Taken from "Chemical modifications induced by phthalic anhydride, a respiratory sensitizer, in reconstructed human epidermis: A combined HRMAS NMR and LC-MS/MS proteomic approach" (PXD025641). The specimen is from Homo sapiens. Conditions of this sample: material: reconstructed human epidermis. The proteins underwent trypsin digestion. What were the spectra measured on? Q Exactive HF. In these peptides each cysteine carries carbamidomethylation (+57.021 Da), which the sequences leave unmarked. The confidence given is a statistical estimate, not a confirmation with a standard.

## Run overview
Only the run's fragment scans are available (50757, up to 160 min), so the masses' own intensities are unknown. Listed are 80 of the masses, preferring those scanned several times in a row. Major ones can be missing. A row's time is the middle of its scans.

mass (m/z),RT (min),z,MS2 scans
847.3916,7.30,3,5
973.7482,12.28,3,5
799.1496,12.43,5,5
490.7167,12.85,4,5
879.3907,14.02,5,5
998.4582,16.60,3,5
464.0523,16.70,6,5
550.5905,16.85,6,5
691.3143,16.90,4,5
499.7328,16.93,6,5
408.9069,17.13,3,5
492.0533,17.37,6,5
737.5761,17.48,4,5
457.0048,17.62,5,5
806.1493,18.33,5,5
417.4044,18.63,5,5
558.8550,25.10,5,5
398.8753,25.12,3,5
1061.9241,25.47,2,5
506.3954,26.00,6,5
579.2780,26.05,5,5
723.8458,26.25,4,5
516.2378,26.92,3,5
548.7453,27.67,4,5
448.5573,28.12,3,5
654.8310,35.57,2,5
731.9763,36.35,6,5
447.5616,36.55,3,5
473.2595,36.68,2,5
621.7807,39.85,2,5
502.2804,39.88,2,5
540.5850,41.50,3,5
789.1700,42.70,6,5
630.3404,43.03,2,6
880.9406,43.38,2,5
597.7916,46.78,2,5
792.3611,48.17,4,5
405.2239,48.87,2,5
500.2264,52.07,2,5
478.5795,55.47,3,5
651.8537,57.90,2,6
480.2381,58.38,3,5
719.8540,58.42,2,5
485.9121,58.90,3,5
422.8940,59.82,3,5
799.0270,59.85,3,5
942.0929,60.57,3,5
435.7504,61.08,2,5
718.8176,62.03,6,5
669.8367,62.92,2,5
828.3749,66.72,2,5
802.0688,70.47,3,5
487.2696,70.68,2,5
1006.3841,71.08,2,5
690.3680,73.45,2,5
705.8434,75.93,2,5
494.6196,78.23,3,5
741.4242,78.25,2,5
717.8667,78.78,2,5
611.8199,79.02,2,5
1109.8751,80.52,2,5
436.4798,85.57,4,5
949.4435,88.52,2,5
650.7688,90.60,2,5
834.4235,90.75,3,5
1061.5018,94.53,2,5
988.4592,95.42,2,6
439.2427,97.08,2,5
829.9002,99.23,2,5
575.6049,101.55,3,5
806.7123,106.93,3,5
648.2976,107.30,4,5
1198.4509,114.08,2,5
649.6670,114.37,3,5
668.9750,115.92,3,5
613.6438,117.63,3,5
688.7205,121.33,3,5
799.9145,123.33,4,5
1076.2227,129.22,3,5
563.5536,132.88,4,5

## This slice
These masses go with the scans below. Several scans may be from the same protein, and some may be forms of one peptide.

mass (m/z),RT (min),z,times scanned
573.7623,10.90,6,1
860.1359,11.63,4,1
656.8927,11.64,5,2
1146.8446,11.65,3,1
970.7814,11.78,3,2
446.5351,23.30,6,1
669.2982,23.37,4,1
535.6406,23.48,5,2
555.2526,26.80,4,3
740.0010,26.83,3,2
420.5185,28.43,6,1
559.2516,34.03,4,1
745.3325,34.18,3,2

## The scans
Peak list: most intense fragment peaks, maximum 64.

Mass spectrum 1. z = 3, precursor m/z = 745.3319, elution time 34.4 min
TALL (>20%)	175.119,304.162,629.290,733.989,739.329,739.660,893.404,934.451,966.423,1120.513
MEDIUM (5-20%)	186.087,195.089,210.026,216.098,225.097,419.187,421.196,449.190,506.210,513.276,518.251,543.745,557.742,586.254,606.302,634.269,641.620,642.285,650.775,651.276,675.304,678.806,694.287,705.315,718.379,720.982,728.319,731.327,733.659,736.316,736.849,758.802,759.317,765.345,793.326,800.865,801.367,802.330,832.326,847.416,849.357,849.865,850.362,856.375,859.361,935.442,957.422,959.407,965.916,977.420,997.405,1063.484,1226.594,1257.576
Ions assigned: 175.12 (y1), 304.16 (y2), 419.19 (y3), 518.25 (y4), 718.38 (y6), 847.42 (y7), 934.45 (y8), 1063.48 (y9), 1120.51 (y10), 1257.58 (y11), 629.29 (y11++), 765.35 (y14++), 800.87 (y15++), 893.40 (y17++), 195.09 (b2), 449.19 (b4), 225.10 (b4++), 506.21 (b5), 634.27 (b6), 705.32 (b7), 849.36 (b9), 977.42 (b10), 557.74 (b11++), 586.25 (b12++), 650.78 (b13++), 694.29 (b14++), 758.80 (b15++), 802.33 (b16++), 965.92 (b19++), 728.32 (y13-NH3++), 856.38 (y16-NH3++), 832.33 (b9-NH3), 959.41 (b10-H2O), 793.33 (b16-H2O++), 849.87 (b17-H2O++), 850.36 (b17-NH3++), 421.20 (a4), 739.33 (precursor-H2O+++), 739.66 (precursor-NH3+++), 186.09 (int(GQ)), 216.10 (int(SQ)), 651.28 (b13++ 13C), 801.37 (y15++ 13C), 966.42 (b19++ 13C)
Top candidate: GHTH[Oxidation]GQAGSQHGESESIVDER
Posterior probability: 65%
Not ruled out: GH[Oxidation]THGQAGSQHGESESIVDER (10%)
The peaks do not settle the modification site.
Protein: Filaggrin-2 (FLG2, Q5D862), if the peptide is right

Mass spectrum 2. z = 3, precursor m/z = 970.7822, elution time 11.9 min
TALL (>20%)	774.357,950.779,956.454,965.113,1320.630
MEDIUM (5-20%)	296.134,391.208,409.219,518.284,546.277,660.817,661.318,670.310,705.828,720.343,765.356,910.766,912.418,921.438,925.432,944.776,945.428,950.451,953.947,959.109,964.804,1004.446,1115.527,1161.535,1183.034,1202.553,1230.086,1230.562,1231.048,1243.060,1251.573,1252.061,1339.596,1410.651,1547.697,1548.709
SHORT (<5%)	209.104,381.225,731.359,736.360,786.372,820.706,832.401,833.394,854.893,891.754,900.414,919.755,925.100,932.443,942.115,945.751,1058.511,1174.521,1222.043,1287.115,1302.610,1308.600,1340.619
Ions assigned: 736.36 (y7), 921.44 (y9), 1058.51 (y10), 1115.53 (y11), 1202.55 (y12), 1339.60 (y13), 670.31 (y13++), 1410.65 (y14), 705.83 (y14++), 1547.70 (y15), 774.36 (y15++), 953.95 (y18++), 1183.03 (y23++), 1251.57 (y24++), 925.10 (y27+++), 296.13 (b3), 409.22 (b4), 546.28 (b5), 731.36 (b7), 832.40 (b8), 1004.45 (b10), 786.37 (b15++), 854.89 (b16++), 765.36 (y15-H2O++), 945.43 (y18-NH3++), 1174.52 (y23-NH3++), 1243.06 (y24-NH3++), 391.21 (b4-H2O), 381.23 (a4), 518.28 (a5), 965.11 (precursor-NH3+++), 209.10 (int(HA)), 925.43 (y27+++ 13C), 1548.71 (y15 13C)
Top candidate: HGTIHGQTGDTTR[Deamidated]HAHSGHGQSTQTGSR
Posterior probability: 90%
Not ruled out: none
Protein: Filaggrin-2 (FLG2, Q5D862)

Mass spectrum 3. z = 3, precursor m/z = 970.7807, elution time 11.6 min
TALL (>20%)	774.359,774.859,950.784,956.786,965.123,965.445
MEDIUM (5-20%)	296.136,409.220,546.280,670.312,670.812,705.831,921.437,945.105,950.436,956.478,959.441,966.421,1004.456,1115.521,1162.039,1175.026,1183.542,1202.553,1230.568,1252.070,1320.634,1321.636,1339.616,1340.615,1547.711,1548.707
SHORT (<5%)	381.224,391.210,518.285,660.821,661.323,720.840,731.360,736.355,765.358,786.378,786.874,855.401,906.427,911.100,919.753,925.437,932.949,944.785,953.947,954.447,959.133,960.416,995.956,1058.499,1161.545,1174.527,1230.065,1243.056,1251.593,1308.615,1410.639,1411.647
Ions assigned: 736.36 (y7), 921.44 (y9), 1058.50 (y10), 1115.52 (y11), 1202.55 (y12), 1339.62 (y13), 670.31 (y13++), 1410.64 (y14), 705.83 (y14++), 1547.71 (y15), 774.36 (y15++), 953.95 (y18++), 296.14 (b3), 409.22 (b4), 546.28 (b5), 731.36 (b7), 1004.46 (b10), 786.38 (b15++), 765.36 (y15-H2O++), 1174.53 (y23-NH3++), 1243.06 (y24-NH3++), 391.21 (b4-H2O), 381.22 (a4), 518.29 (a5), 670.81 (y13++ 13C), 774.86 (y15++ 13C), 786.87 (b15++ 13C), 954.45 (y18++ 13C), 1175.03 (y23-NH3++ 13C), 1340.62 (y13 13C), 1411.65 (y14 13C), 1548.71 (y15 13C)
Top candidate: HGTIHGQTGDTTR[Deamidated]HAHSGHGQSTQTGSR
Posterior probability: 40%
Not ruled out: none
Protein: Filaggrin-2 (FLG2, Q5D862), if the peptide is right

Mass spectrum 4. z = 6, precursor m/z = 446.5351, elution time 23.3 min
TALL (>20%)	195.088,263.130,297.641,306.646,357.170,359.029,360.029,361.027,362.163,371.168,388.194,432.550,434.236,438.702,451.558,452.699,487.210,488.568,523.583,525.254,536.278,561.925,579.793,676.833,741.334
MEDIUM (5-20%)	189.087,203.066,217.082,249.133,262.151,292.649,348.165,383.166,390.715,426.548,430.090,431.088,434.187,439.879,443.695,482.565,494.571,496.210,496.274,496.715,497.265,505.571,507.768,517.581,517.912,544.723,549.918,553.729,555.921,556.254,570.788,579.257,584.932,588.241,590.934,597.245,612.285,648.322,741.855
Ions assigned: 262.15 (y2), 390.72 (y6++), 434.24 (y7++), 507.77 (y8++), 536.28 (y9++), 579.79 (y10++), 648.32 (y11++), 432.55 (y11+++), 676.83 (y12++), 451.56 (y12+++), 494.57 (y13+++), 523.58 (y14+++), 561.93 (y15+++), 590.93 (y16+++), 388.19 (b4), 525.25 (b5), 263.13 (b5++), 612.29 (b6), 306.65 (b6++), 741.33 (b7), 371.17 (b7++), 452.70 (b8++), 553.73 (b10++), 597.25 (b11++), 570.79 (y10-H2O++), 297.64 (b6-H2O++), 362.16 (b7-H2O++), 487.21 (b9-H2O++), 544.72 (b10-H2O++), 588.24 (b11-H2O++), 443.70 (precursor-NH3^6), 189.09 (int(SE-CO)), 195.09 (int(GH)), 203.07 (int(SD)), 217.08 (int(SE))
Top candidate: RSSGHSEYSDSEGHSGFSQRPHSR
Posterior probability: 99%
Not ruled out: none
Protein: Filaggrin-2 (FLG2, Q5D862)

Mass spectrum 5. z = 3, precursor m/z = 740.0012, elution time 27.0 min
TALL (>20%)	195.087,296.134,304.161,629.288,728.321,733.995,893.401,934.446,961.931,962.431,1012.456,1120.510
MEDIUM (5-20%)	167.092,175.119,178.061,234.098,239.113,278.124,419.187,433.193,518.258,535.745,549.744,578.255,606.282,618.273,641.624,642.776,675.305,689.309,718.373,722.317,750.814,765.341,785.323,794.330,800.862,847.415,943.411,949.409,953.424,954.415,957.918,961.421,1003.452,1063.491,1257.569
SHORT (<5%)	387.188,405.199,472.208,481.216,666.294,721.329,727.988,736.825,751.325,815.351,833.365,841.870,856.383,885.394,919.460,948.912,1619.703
Ions assigned: 175.12 (y1), 304.16 (y2), 419.19 (y3), 518.26 (y4), 718.37 (y6), 847.42 (y7), 934.45 (y8), 1063.49 (y9), 1120.51 (y10), 1257.57 (y11), 629.29 (y11++), 765.34 (y14++), 800.86 (y15++), 893.40 (y17++), 961.93 (y18++), 641.62 (y18+++), 1012.46 (y19++), 675.31 (y19+++), 195.09 (b2), 296.13 (b3), 433.19 (b4), 618.27 (b6), 689.31 (b7), 833.37 (b9), 961.42 (b10), 481.22 (b10++), 549.74 (b11++), 578.26 (b12++), 642.78 (b13++), 750.81 (b15++), 794.33 (b16++), 957.92 (b19++), 856.38 (y16-NH3++), 953.42 (y18-NH3++), 1003.45 (y19-H2O++), 278.12 (b3-H2O), 472.21 (b5-H2O), 728.32 (b8-H2O), 815.35 (b9-H2O), 943.41 (b10-H2O), 785.32 (b16-H2O++), 841.87 (b17-H2O++), 948.91 (b19-H2O++), 949.41 (b19-NH3++), 167.09 (a2), 405.20 (a4), 734.00 (precursor-H2O+++), 239.11 (int(HT)), 962.43 (y18++ 13C)
Top candidate: GHTHGQAGSQHGESESIVDER
Posterior probability: 99%
Not ruled out: none
Protein: Filaggrin-2 (FLG2, Q5D862)

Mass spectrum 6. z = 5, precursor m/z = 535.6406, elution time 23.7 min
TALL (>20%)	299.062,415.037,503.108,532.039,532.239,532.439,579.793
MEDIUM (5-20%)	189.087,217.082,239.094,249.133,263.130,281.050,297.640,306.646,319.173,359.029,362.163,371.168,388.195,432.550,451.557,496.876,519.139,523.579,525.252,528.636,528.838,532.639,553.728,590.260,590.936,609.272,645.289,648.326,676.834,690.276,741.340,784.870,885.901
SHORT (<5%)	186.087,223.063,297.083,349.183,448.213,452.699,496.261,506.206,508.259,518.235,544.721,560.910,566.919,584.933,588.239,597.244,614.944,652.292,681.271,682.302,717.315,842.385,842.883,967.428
The same neutral mass as scan 4, in a different charge state and at about the same time. Shared peaks include scan 4's b11++, y10++, y11++, y11+++, y12++, y12+++, y14+++ and y16+++.
Ions assigned: 496.26 (y4), 579.79 (y10++), 648.33 (y11++), 432.55 (y11+++), 676.83 (y12++), 451.56 (y12+++), 784.87 (y14++), 523.58 (y14+++), 842.39 (y15++), 885.90 (y16++), 590.94 (y16+++), 967.43 (y17++), 645.29 (y17+++), 717.32 (y19+++), 388.20 (b4), 525.25 (b5), 263.13 (b5++), 306.65 (b6++), 371.17 (b7++), 452.70 (b8++), 553.73 (b10++), 597.24 (b11++), 690.28 (b13++), 506.21 (b14+++), 186.09 (b4-NH3++), 297.64 (b6-H2O++), 362.16 (b7-H2O++), 544.72 (b10-H2O++), 588.24 (b11-H2O++), 681.27 (b13-H2O++), 532.04 (precursor-H2O^5), 532.24 (precursor-NH3^5), 189.09 (int(SE-CO)), 217.08 (int(SE)), 532.44 (precursor-NH3^5 13C), 532.64 (precursor-NH3^5 13C2), 842.88 (y15++ 13C)
Top candidate: RSSGHSEYSDSEGHSGFSQRPHSR
Posterior probability: 99%
Not ruled out: none
Protein: Filaggrin-2 (FLG2, Q5D862)

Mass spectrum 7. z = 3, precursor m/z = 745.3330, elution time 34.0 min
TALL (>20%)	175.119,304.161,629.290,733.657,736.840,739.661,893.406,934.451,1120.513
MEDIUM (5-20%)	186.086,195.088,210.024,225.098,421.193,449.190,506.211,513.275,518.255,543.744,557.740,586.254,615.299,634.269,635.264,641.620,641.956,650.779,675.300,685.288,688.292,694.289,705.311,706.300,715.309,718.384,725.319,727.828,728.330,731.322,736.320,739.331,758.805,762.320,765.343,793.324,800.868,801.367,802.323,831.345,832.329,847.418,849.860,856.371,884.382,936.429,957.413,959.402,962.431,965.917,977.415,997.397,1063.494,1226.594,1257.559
Relative to scan 5, the neutral mass is about 16.00 Da heavier. The peaks in common include scan 5's y8, y9, y10, y11, y11++, y14++, y15++ and y17++. Moved by the same mass, divided by the ion's charge: scan 5's b4 to 449.19, b6 to 634.27, b7 to 705.31, b10 to 977.42, b11++ to 557.74.
Ions assigned: 175.12 (y1), 304.16 (y2), 518.26 (y4), 718.38 (y6), 847.42 (y7), 934.45 (y8), 1063.49 (y9), 1120.51 (y10), 1257.56 (y11), 629.29 (y11++), 736.84 (y13++), 765.34 (y14++), 800.87 (y15++), 893.41 (y17++), 195.09 (b2), 449.19 (b4), 225.10 (b4++), 506.21 (b5), 634.27 (b6), 705.31 (b7), 762.32 (b8), 977.42 (b10), 557.74 (b11++), 586.25 (b12++), 650.78 (b13++), 694.29 (b14++), 758.81 (b15++), 802.32 (b16++), 965.92 (b19++), 727.83 (y13-H2O++), 728.33 (y13-NH3++), 856.37 (y16-NH3++), 831.35 (b9-H2O), 832.33 (b9-NH3), 959.40 (b10-H2O), 685.29 (b14-H2O++), 793.32 (b16-H2O++), 849.86 (b17-H2O++), 957.41 (b19-NH3++), 421.19 (a4), 739.33 (precursor-H2O+++), 739.66 (precursor-NH3+++), 186.09 (int(GQ)), 801.37 (y15++ 13C)
Top candidate: GHTH[Oxidation]GQAGSQHGESESIVDER
Posterior probability: 65%
Not ruled out: GH[Oxidation]THGQAGSQHGESESIVDER (5%)
The peaks do not settle the modification site.
Protein: Filaggrin-2 (FLG2, Q5D862), if the peptide is right

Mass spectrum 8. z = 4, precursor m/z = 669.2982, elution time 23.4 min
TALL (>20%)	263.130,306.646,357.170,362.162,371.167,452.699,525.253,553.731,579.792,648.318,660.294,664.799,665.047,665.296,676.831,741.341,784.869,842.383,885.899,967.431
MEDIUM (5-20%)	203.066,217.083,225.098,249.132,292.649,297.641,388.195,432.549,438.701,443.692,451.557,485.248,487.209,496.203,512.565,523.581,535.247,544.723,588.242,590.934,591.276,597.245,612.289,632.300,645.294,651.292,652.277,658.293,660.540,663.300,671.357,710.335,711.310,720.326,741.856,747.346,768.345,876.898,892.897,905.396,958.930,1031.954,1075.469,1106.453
Same neutral mass as scan 6, at another charge and at about the same time. Recurring here: that scan's y12+++, y14++, y14+++, y15++, y16++, y16+++, y17++ and y17+++.
Ions assigned: 579.79 (y10++), 648.32 (y11++), 432.55 (y11+++), 676.83 (y12++), 451.56 (y12+++), 784.87 (y14++), 523.58 (y14+++), 842.38 (y15++), 885.90 (y16++), 590.93 (y16+++), 967.43 (y17++), 645.29 (y17+++), 1031.95 (y18++), 1075.47 (y19++), 388.20 (b4), 525.25 (b5), 263.13 (b5++), 612.29 (b6), 306.65 (b6++), 371.17 (b7++), 452.70 (b8++), 1106.45 (b10), 553.73 (b10++), 597.25 (b11++), 876.90 (y16-H2O++), 297.64 (b6-H2O++), 362.16 (b7-H2O++), 443.69 (b8-H2O++), 487.21 (b9-H2O++), 544.72 (b10-H2O++), 588.24 (b11-H2O++), 664.80 (precursor-H2O++++), 665.05 (precursor-NH3++++), 203.07 (int(SD)), 217.08 (int(SE)), 225.10 (int(HS)), 665.30 (precursor-NH3++++ 13C)
Top candidate: RSSGHSEYSDSEGHSGFSQRPHSR
Posterior probability: 90%
Not ruled out: none
Protein: Filaggrin-2 (FLG2, Q5D862)

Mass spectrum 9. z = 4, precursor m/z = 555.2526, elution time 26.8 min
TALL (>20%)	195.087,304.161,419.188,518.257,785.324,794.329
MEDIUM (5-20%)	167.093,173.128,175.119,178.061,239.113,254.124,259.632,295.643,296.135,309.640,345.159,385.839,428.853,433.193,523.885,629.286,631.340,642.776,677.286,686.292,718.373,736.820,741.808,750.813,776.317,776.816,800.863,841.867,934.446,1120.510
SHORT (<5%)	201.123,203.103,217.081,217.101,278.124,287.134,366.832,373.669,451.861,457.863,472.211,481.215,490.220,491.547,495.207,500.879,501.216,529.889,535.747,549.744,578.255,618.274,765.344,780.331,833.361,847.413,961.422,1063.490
The same neutral mass as scan 5, in a different charge state and at about the same time. Recurring here: that scan's y6, y7, y8, y9, y10, y11++, y14++ and y15++.
Ions assigned: 175.12 (y1), 304.16 (y2), 419.19 (y3), 518.26 (y4), 259.63 (y4++), 631.34 (y5), 718.37 (y6), 847.41 (y7), 934.45 (y8), 1063.49 (y9), 1120.51 (y10), 629.29 (y11++), 765.34 (y14++), 800.86 (y15++), 195.09 (b2), 296.14 (b3), 433.19 (b4), 217.10 (b4++), 490.22 (b5), 618.27 (b6), 309.64 (b6++), 345.16 (b7++), 373.67 (b8++), 833.36 (b9), 961.42 (b10), 481.22 (b10++), 549.74 (b11++), 366.83 (b11+++), 578.26 (b12++), 385.84 (b12+++), 642.78 (b13++), 428.85 (b13+++), 686.29 (b14++), 457.86 (b14+++), 750.81 (b15++), 500.88 (b15+++), 794.33 (b16++), 529.89 (b16+++), 287.13 (y2-NH3), 278.12 (b3-H2O), 677.29 (b14-H2O++), 741.81 (b15-H2O++), 785.32 (b16-H2O++), 841.87 (b17-H2O++), 167.09 (a2), 173.13 (int(SI-CO)), 201.12 (int(SI)), 217.08 (int(ES)), 239.11 (int(HT)), 501.22 (b15+++ 13C)
Top candidate: GHTHGQAGSQHGESESIVDER
Posterior probability: 99%
Not ruled out: none
Protein: Filaggrin-2 (FLG2, Q5D862)

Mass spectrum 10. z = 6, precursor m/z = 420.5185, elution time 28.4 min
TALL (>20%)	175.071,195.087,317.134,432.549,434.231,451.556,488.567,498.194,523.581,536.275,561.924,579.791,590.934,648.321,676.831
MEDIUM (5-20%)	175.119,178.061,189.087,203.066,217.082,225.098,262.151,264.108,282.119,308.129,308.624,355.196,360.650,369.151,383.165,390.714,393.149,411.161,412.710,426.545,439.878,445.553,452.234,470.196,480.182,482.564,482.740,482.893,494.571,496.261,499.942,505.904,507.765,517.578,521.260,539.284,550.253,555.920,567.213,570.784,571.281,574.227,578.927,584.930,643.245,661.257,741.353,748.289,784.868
Relative to scan 8, this peptide measures about 156.10 Da lighter. Recurring here: scan 8's y10++, y11++, y11+++, y12++, y12+++, y14++, y14+++ and y16+++. Shifted by that mass: that scan's b5 to 369.15 (b4 here).
Ions assigned: 175.12 (y1), 262.15 (y2), 496.26 (y4), 390.71 (y6++), 434.23 (y7++), 507.77 (y8++), 536.28 (y9++), 579.79 (y10++), 648.32 (y11++), 432.55 (y11+++), 676.83 (y12++), 451.56 (y12+++), 741.35 (y13++), 494.57 (y13+++), 784.87 (y14++), 523.58 (y14+++), 561.92 (y15+++), 590.93 (y16+++), 175.07 (b2), 369.15 (b4), 748.29 (b7), 570.78 (y10-H2O++), 571.28 (y10-NH3++), 567.21 (b6-H2O), 189.09 (int(SE-CO)), 195.09 (int(GH)), 203.07 (int(SD)), 217.08 (int(SE)), 225.10 (int(HS)), 264.11 (int(SGH-H2O)), 282.12 (int(SGH)), 411.16 (int(GHSE))
Top candidate: SSGHSEYSDSEGHSGFSQRPHSR
Posterior probability: 99%
Not ruled out: none
Protein: Filaggrin-2 (FLG2, Q5D862)

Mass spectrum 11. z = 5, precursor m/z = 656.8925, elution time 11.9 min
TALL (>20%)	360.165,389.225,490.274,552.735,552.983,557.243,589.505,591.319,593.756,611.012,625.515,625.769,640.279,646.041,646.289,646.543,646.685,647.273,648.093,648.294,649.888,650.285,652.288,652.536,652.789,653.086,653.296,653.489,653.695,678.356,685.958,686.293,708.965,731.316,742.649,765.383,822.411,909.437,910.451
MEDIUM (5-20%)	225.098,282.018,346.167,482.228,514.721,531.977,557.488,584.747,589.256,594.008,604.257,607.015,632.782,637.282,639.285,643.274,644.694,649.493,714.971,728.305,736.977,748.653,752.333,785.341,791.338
Ions assigned: 389.23 (y3), 490.27 (y4), 591.32 (y5), 678.36 (y6), 765.38 (y7), 822.41 (y8), 909.44 (y9), 360.17 (b7++), 731.32 (b15++), 643.27 (b20+++), 685.96 (b21+++), 714.97 (b22+++), 748.65 (b23+++), 791.34 (b24+++), 653.30 (precursor-H2O^5), 653.49 (precursor-NH3^5), 653.70 (precursor-NH3^5 13C), 686.29 (b21+++ 13C)
Top candidate: HGTTHGQTGDTSGHSQSGHGQSTQSGSSTTGR[Deamidated]R
Posterior probability: 40%
Not ruled out: none
Protein: Filaggrin-2 (FLG2, Q5D862), if the peptide is right

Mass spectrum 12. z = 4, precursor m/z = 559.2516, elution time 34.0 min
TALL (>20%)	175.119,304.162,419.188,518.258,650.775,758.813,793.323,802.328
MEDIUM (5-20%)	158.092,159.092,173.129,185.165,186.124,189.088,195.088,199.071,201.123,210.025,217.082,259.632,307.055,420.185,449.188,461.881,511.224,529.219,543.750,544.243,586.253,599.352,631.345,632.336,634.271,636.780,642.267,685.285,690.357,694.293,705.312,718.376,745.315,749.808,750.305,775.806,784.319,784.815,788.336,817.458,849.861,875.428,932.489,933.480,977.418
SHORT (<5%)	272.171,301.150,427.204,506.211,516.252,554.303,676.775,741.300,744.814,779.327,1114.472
Against scan 5, the neutral mass is about 16.00 Da heavier. Shared peaks include scan 5's b2, y1, y2, y3, y4 and y6. Moved by the same mass, divided by the ion's charge: that scan's b4 to 449.19, b6 to 634.27, b7 to 705.31, b10 to 977.42, b12++ to 586.25.
Ions assigned: 175.12 (y1), 304.16 (y2), 419.19 (y3), 518.26 (y4), 259.63 (y4++), 631.35 (y5), 718.38 (y6), 195.09 (b2), 449.19 (b4), 506.21 (b5), 634.27 (b6), 705.31 (b7), 977.42 (b10), 1114.47 (b11), 586.25 (b12++), 650.78 (b13++), 694.29 (b14++), 758.81 (b15++), 802.33 (b16++), 158.09 (y1-NH3), 642.27 (b13-NH3++), 685.29 (b14-H2O++), 749.81 (b15-H2O++), 750.31 (b15-NH3++), 793.32 (b16-H2O++), 849.86 (b17-H2O++), 173.13 (int(SI-CO)), 189.09 (int(ES-CO)), 199.07 (int(ES-H2O)), 201.12 (int(SI)), 217.08 (int(ES))
Top candidate: GHTH[Oxidation]GQAGSQHGESESIVDER
Posterior probability: 65%
Not ruled out: GH[Oxidation]THGQAGSQHGESESIVDER (10%)
The peaks do not settle the modification site.
Protein: Filaggrin-2 (FLG2, Q5D862), if the peptide is right

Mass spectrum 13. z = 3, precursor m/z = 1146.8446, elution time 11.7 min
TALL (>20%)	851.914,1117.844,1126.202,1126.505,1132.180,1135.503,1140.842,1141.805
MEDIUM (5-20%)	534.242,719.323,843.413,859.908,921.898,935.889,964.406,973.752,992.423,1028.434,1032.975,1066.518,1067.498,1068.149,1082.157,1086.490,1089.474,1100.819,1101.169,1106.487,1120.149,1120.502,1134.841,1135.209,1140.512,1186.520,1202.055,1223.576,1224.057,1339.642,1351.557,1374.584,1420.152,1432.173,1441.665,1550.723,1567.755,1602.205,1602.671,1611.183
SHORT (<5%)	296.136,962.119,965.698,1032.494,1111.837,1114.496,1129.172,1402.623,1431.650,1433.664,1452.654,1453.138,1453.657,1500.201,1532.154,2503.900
Ions assigned: 851.91 (y16++), 296.14 (b3), 534.24 (b5), 719.32 (b7), 992.42 (b10), 1374.58 (b14), 935.89 (b19++), 964.41 (b20++), 1028.43 (b21++), 1186.52 (b24++), 843.41 (y16-NH3++)
Top candidate: HGTTHGQTGDTSGHSQSGHGQSTQSGSSTTGRRR isolated at M+3
Posterior probability: 70%
Not ruled out: HGTTHGQTGDTSGHSQSGHGQSTQ[Deamidated]SGSSTTGRRR isolated at M+2 (15%)
Either deamidation, or the instrument picked a heavier isotope.
Protein: Filaggrin-2 (FLG2, Q5D862)

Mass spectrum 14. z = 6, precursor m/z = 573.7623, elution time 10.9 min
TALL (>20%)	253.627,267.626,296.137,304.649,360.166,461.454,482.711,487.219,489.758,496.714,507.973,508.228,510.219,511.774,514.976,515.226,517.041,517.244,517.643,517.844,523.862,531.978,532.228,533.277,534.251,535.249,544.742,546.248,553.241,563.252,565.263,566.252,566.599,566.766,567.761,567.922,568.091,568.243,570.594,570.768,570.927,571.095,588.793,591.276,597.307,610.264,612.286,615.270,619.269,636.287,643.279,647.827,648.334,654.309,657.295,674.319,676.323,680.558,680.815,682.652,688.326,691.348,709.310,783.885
Ions assigned: 597.31 (y11++), 647.83 (y12++), 691.35 (y13++), 783.89 (y15++), 688.33 (y20+++), 296.14 (b3), 534.25 (b5), 267.63 (b5++), 360.17 (b7++), 496.71 (b10++), 619.27 (b13++), 643.28 (b20+++), 588.79 (y11-NH3++), 610.26 (b13-H2O++), 570.59 (precursor-H2O^6), 570.77 (precursor-NH3^6), 648.33 (y12++ 13C)
Top candidate: HGTTHGQTGDTSGHSQSGHGQSTQ[Deamidated]SGSSTTGRRR isolated at M+1
Posterior probability: 25%
Not ruled out: none
Protein: Filaggrin-2 (FLG2, Q5D862), if the peptide is right

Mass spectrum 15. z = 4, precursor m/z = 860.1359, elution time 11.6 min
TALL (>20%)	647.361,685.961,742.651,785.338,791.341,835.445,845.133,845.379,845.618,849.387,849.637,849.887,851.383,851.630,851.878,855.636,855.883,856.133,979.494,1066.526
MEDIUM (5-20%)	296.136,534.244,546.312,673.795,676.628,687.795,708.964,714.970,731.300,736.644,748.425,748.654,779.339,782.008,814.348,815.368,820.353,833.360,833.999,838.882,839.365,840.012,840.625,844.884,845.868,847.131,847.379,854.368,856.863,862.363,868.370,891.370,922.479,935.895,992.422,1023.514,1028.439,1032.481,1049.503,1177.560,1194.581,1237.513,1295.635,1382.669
Ions assigned: 296.14 (b3), 534.24 (b5), 992.42 (b10), 1237.51 (b13), 687.80 (b14++), 935.90 (b19++), 1028.44 (b21++), 685.96 (b21+++), 714.97 (b22+++), 748.65 (b23+++), 855.64 (precursor-NH3++++), 855.88 (precursor-NH3++++ 13C), 856.13 (precursor-NH3++++ 13C2)
Top candidate: HGTTHGQTGDTSGHSQSGHGQSTQ[Deamidated]SGSSTTGRRR isolated at M+1
Posterior probability: 40%
Not ruled out: HGTTHGQTGDTSGHSQSGHGQSTQSGSSTTGRRR isolated at M+2 (30%); HGTTHGQTGDTSGHSQSGHGQ[Deamidated]STQSGSSTTGRRR isolated at M+1 (5%)
Either deamidation, or the instrument picked a heavier isotope.
Protein: Filaggrin-2 (FLG2, Q5D862), if the peptide is right

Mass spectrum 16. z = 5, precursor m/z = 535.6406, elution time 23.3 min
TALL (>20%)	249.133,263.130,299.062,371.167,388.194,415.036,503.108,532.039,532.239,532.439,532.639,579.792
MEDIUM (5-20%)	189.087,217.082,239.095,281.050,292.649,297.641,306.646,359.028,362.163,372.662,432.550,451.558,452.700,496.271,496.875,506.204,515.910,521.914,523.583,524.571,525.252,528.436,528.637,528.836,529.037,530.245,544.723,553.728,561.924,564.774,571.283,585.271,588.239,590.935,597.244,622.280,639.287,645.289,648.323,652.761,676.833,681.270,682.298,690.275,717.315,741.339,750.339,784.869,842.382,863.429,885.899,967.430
Same precursor as scan 6 and at about the same time. Recurring here: scan 6's y14++, y14+++, y15++, y16++, y16+++, y17++, y17+++ and y19+++.
Ions assigned: 579.79 (y10++), 648.32 (y11++), 432.55 (y11+++), 676.83 (y12++), 451.56 (y12+++), 784.87 (y14++), 523.58 (y14+++), 842.38 (y15++), 561.92 (y15+++), 885.90 (y16++), 590.94 (y16+++), 967.43 (y17++), 645.29 (y17+++), 717.32 (y19+++), 388.19 (b4), 525.25 (b5), 263.13 (b5++), 306.65 (b6++), 371.17 (b7++), 452.70 (b8++), 553.73 (b10++), 597.24 (b11++), 690.28 (b13++), 506.20 (b14+++), 571.28 (y10-NH3++), 297.64 (b6-H2O++), 362.16 (b7-H2O++), 544.72 (b10-H2O++), 588.24 (b11-H2O++), 652.76 (b12-H2O++), 681.27 (b13-H2O++), 532.04 (precursor-H2O^5), 532.24 (precursor-NH3^5), 189.09 (int(SE-CO)), 217.08 (int(SE)), 532.44 (precursor-NH3^5 13C), 532.64 (precursor-NH3^5 13C2)
Top candidate: RSSGHSEYSDSEGHSGFSQRPHSR
Posterior probability: 99%
Not ruled out: none
Protein: Filaggrin-2 (FLG2, Q5D862)

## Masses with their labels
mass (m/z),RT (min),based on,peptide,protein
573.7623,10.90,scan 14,HGTTHGQTGDTSGHSQSGHGQSTQ[Deamidated]SGSSTTGRRR isolated at M+1 (only a guess),"FLG2, if the peptide is right"
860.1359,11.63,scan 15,HGTTHGQTGDTSGHSQSGHGQSTQ[Deamidated]SGSSTTGRRR isolated at M+1 (only a guess),"FLG2, if the peptide is right"
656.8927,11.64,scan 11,HGTTHGQTGDTSGHSQSGHGQSTQSGSSTTGR[Deamidated]R (only a guess),"FLG2, if the peptide is right"
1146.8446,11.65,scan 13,HGTTHGQTGDTSGHSQSGHGQSTQSGSSTTGRRR isolated at M+3 (uncertain),FLG2
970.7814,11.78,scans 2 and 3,HGTIHGQTGDTTR[Deamidated]HAHSGHGQSTQTGSR,FLG2
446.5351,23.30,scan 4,RSSGHSEYSDSEGHSGFSQRPHSR,FLG2
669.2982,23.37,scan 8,RSSGHSEYSDSEGHSGFSQRPHSR,FLG2
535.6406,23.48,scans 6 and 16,RSSGHSEYSDSEGHSGFSQRPHSR,FLG2
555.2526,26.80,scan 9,GHTHGQAGSQHGESESIVDER,FLG2
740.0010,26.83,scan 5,GHTHGQAGSQHGESESIVDER,FLG2
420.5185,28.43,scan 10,SSGHSEYSDSEGHSGFSQRPHSR,FLG2
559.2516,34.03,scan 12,GHTH[Oxidation]GQAGSQHGESESIVDER (uncertain),"FLG2, if the peptide is right"
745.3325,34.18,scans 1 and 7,GHTH[Oxidation]GQAGSQHGESESIVDER (uncertain),"FLG2, if the peptide is right"

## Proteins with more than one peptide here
- Scans 2, 4, 5, 6, 8, 9, 10, 13 and 16: 5 peptides of Filaggrin-2 (FLG2, Q5D862). These scans cover residues 1767-1794 and 1799-1877 of its 2391 residues. Scans 1, 3, 7, 11, 12, 14 and 15 may belong here too.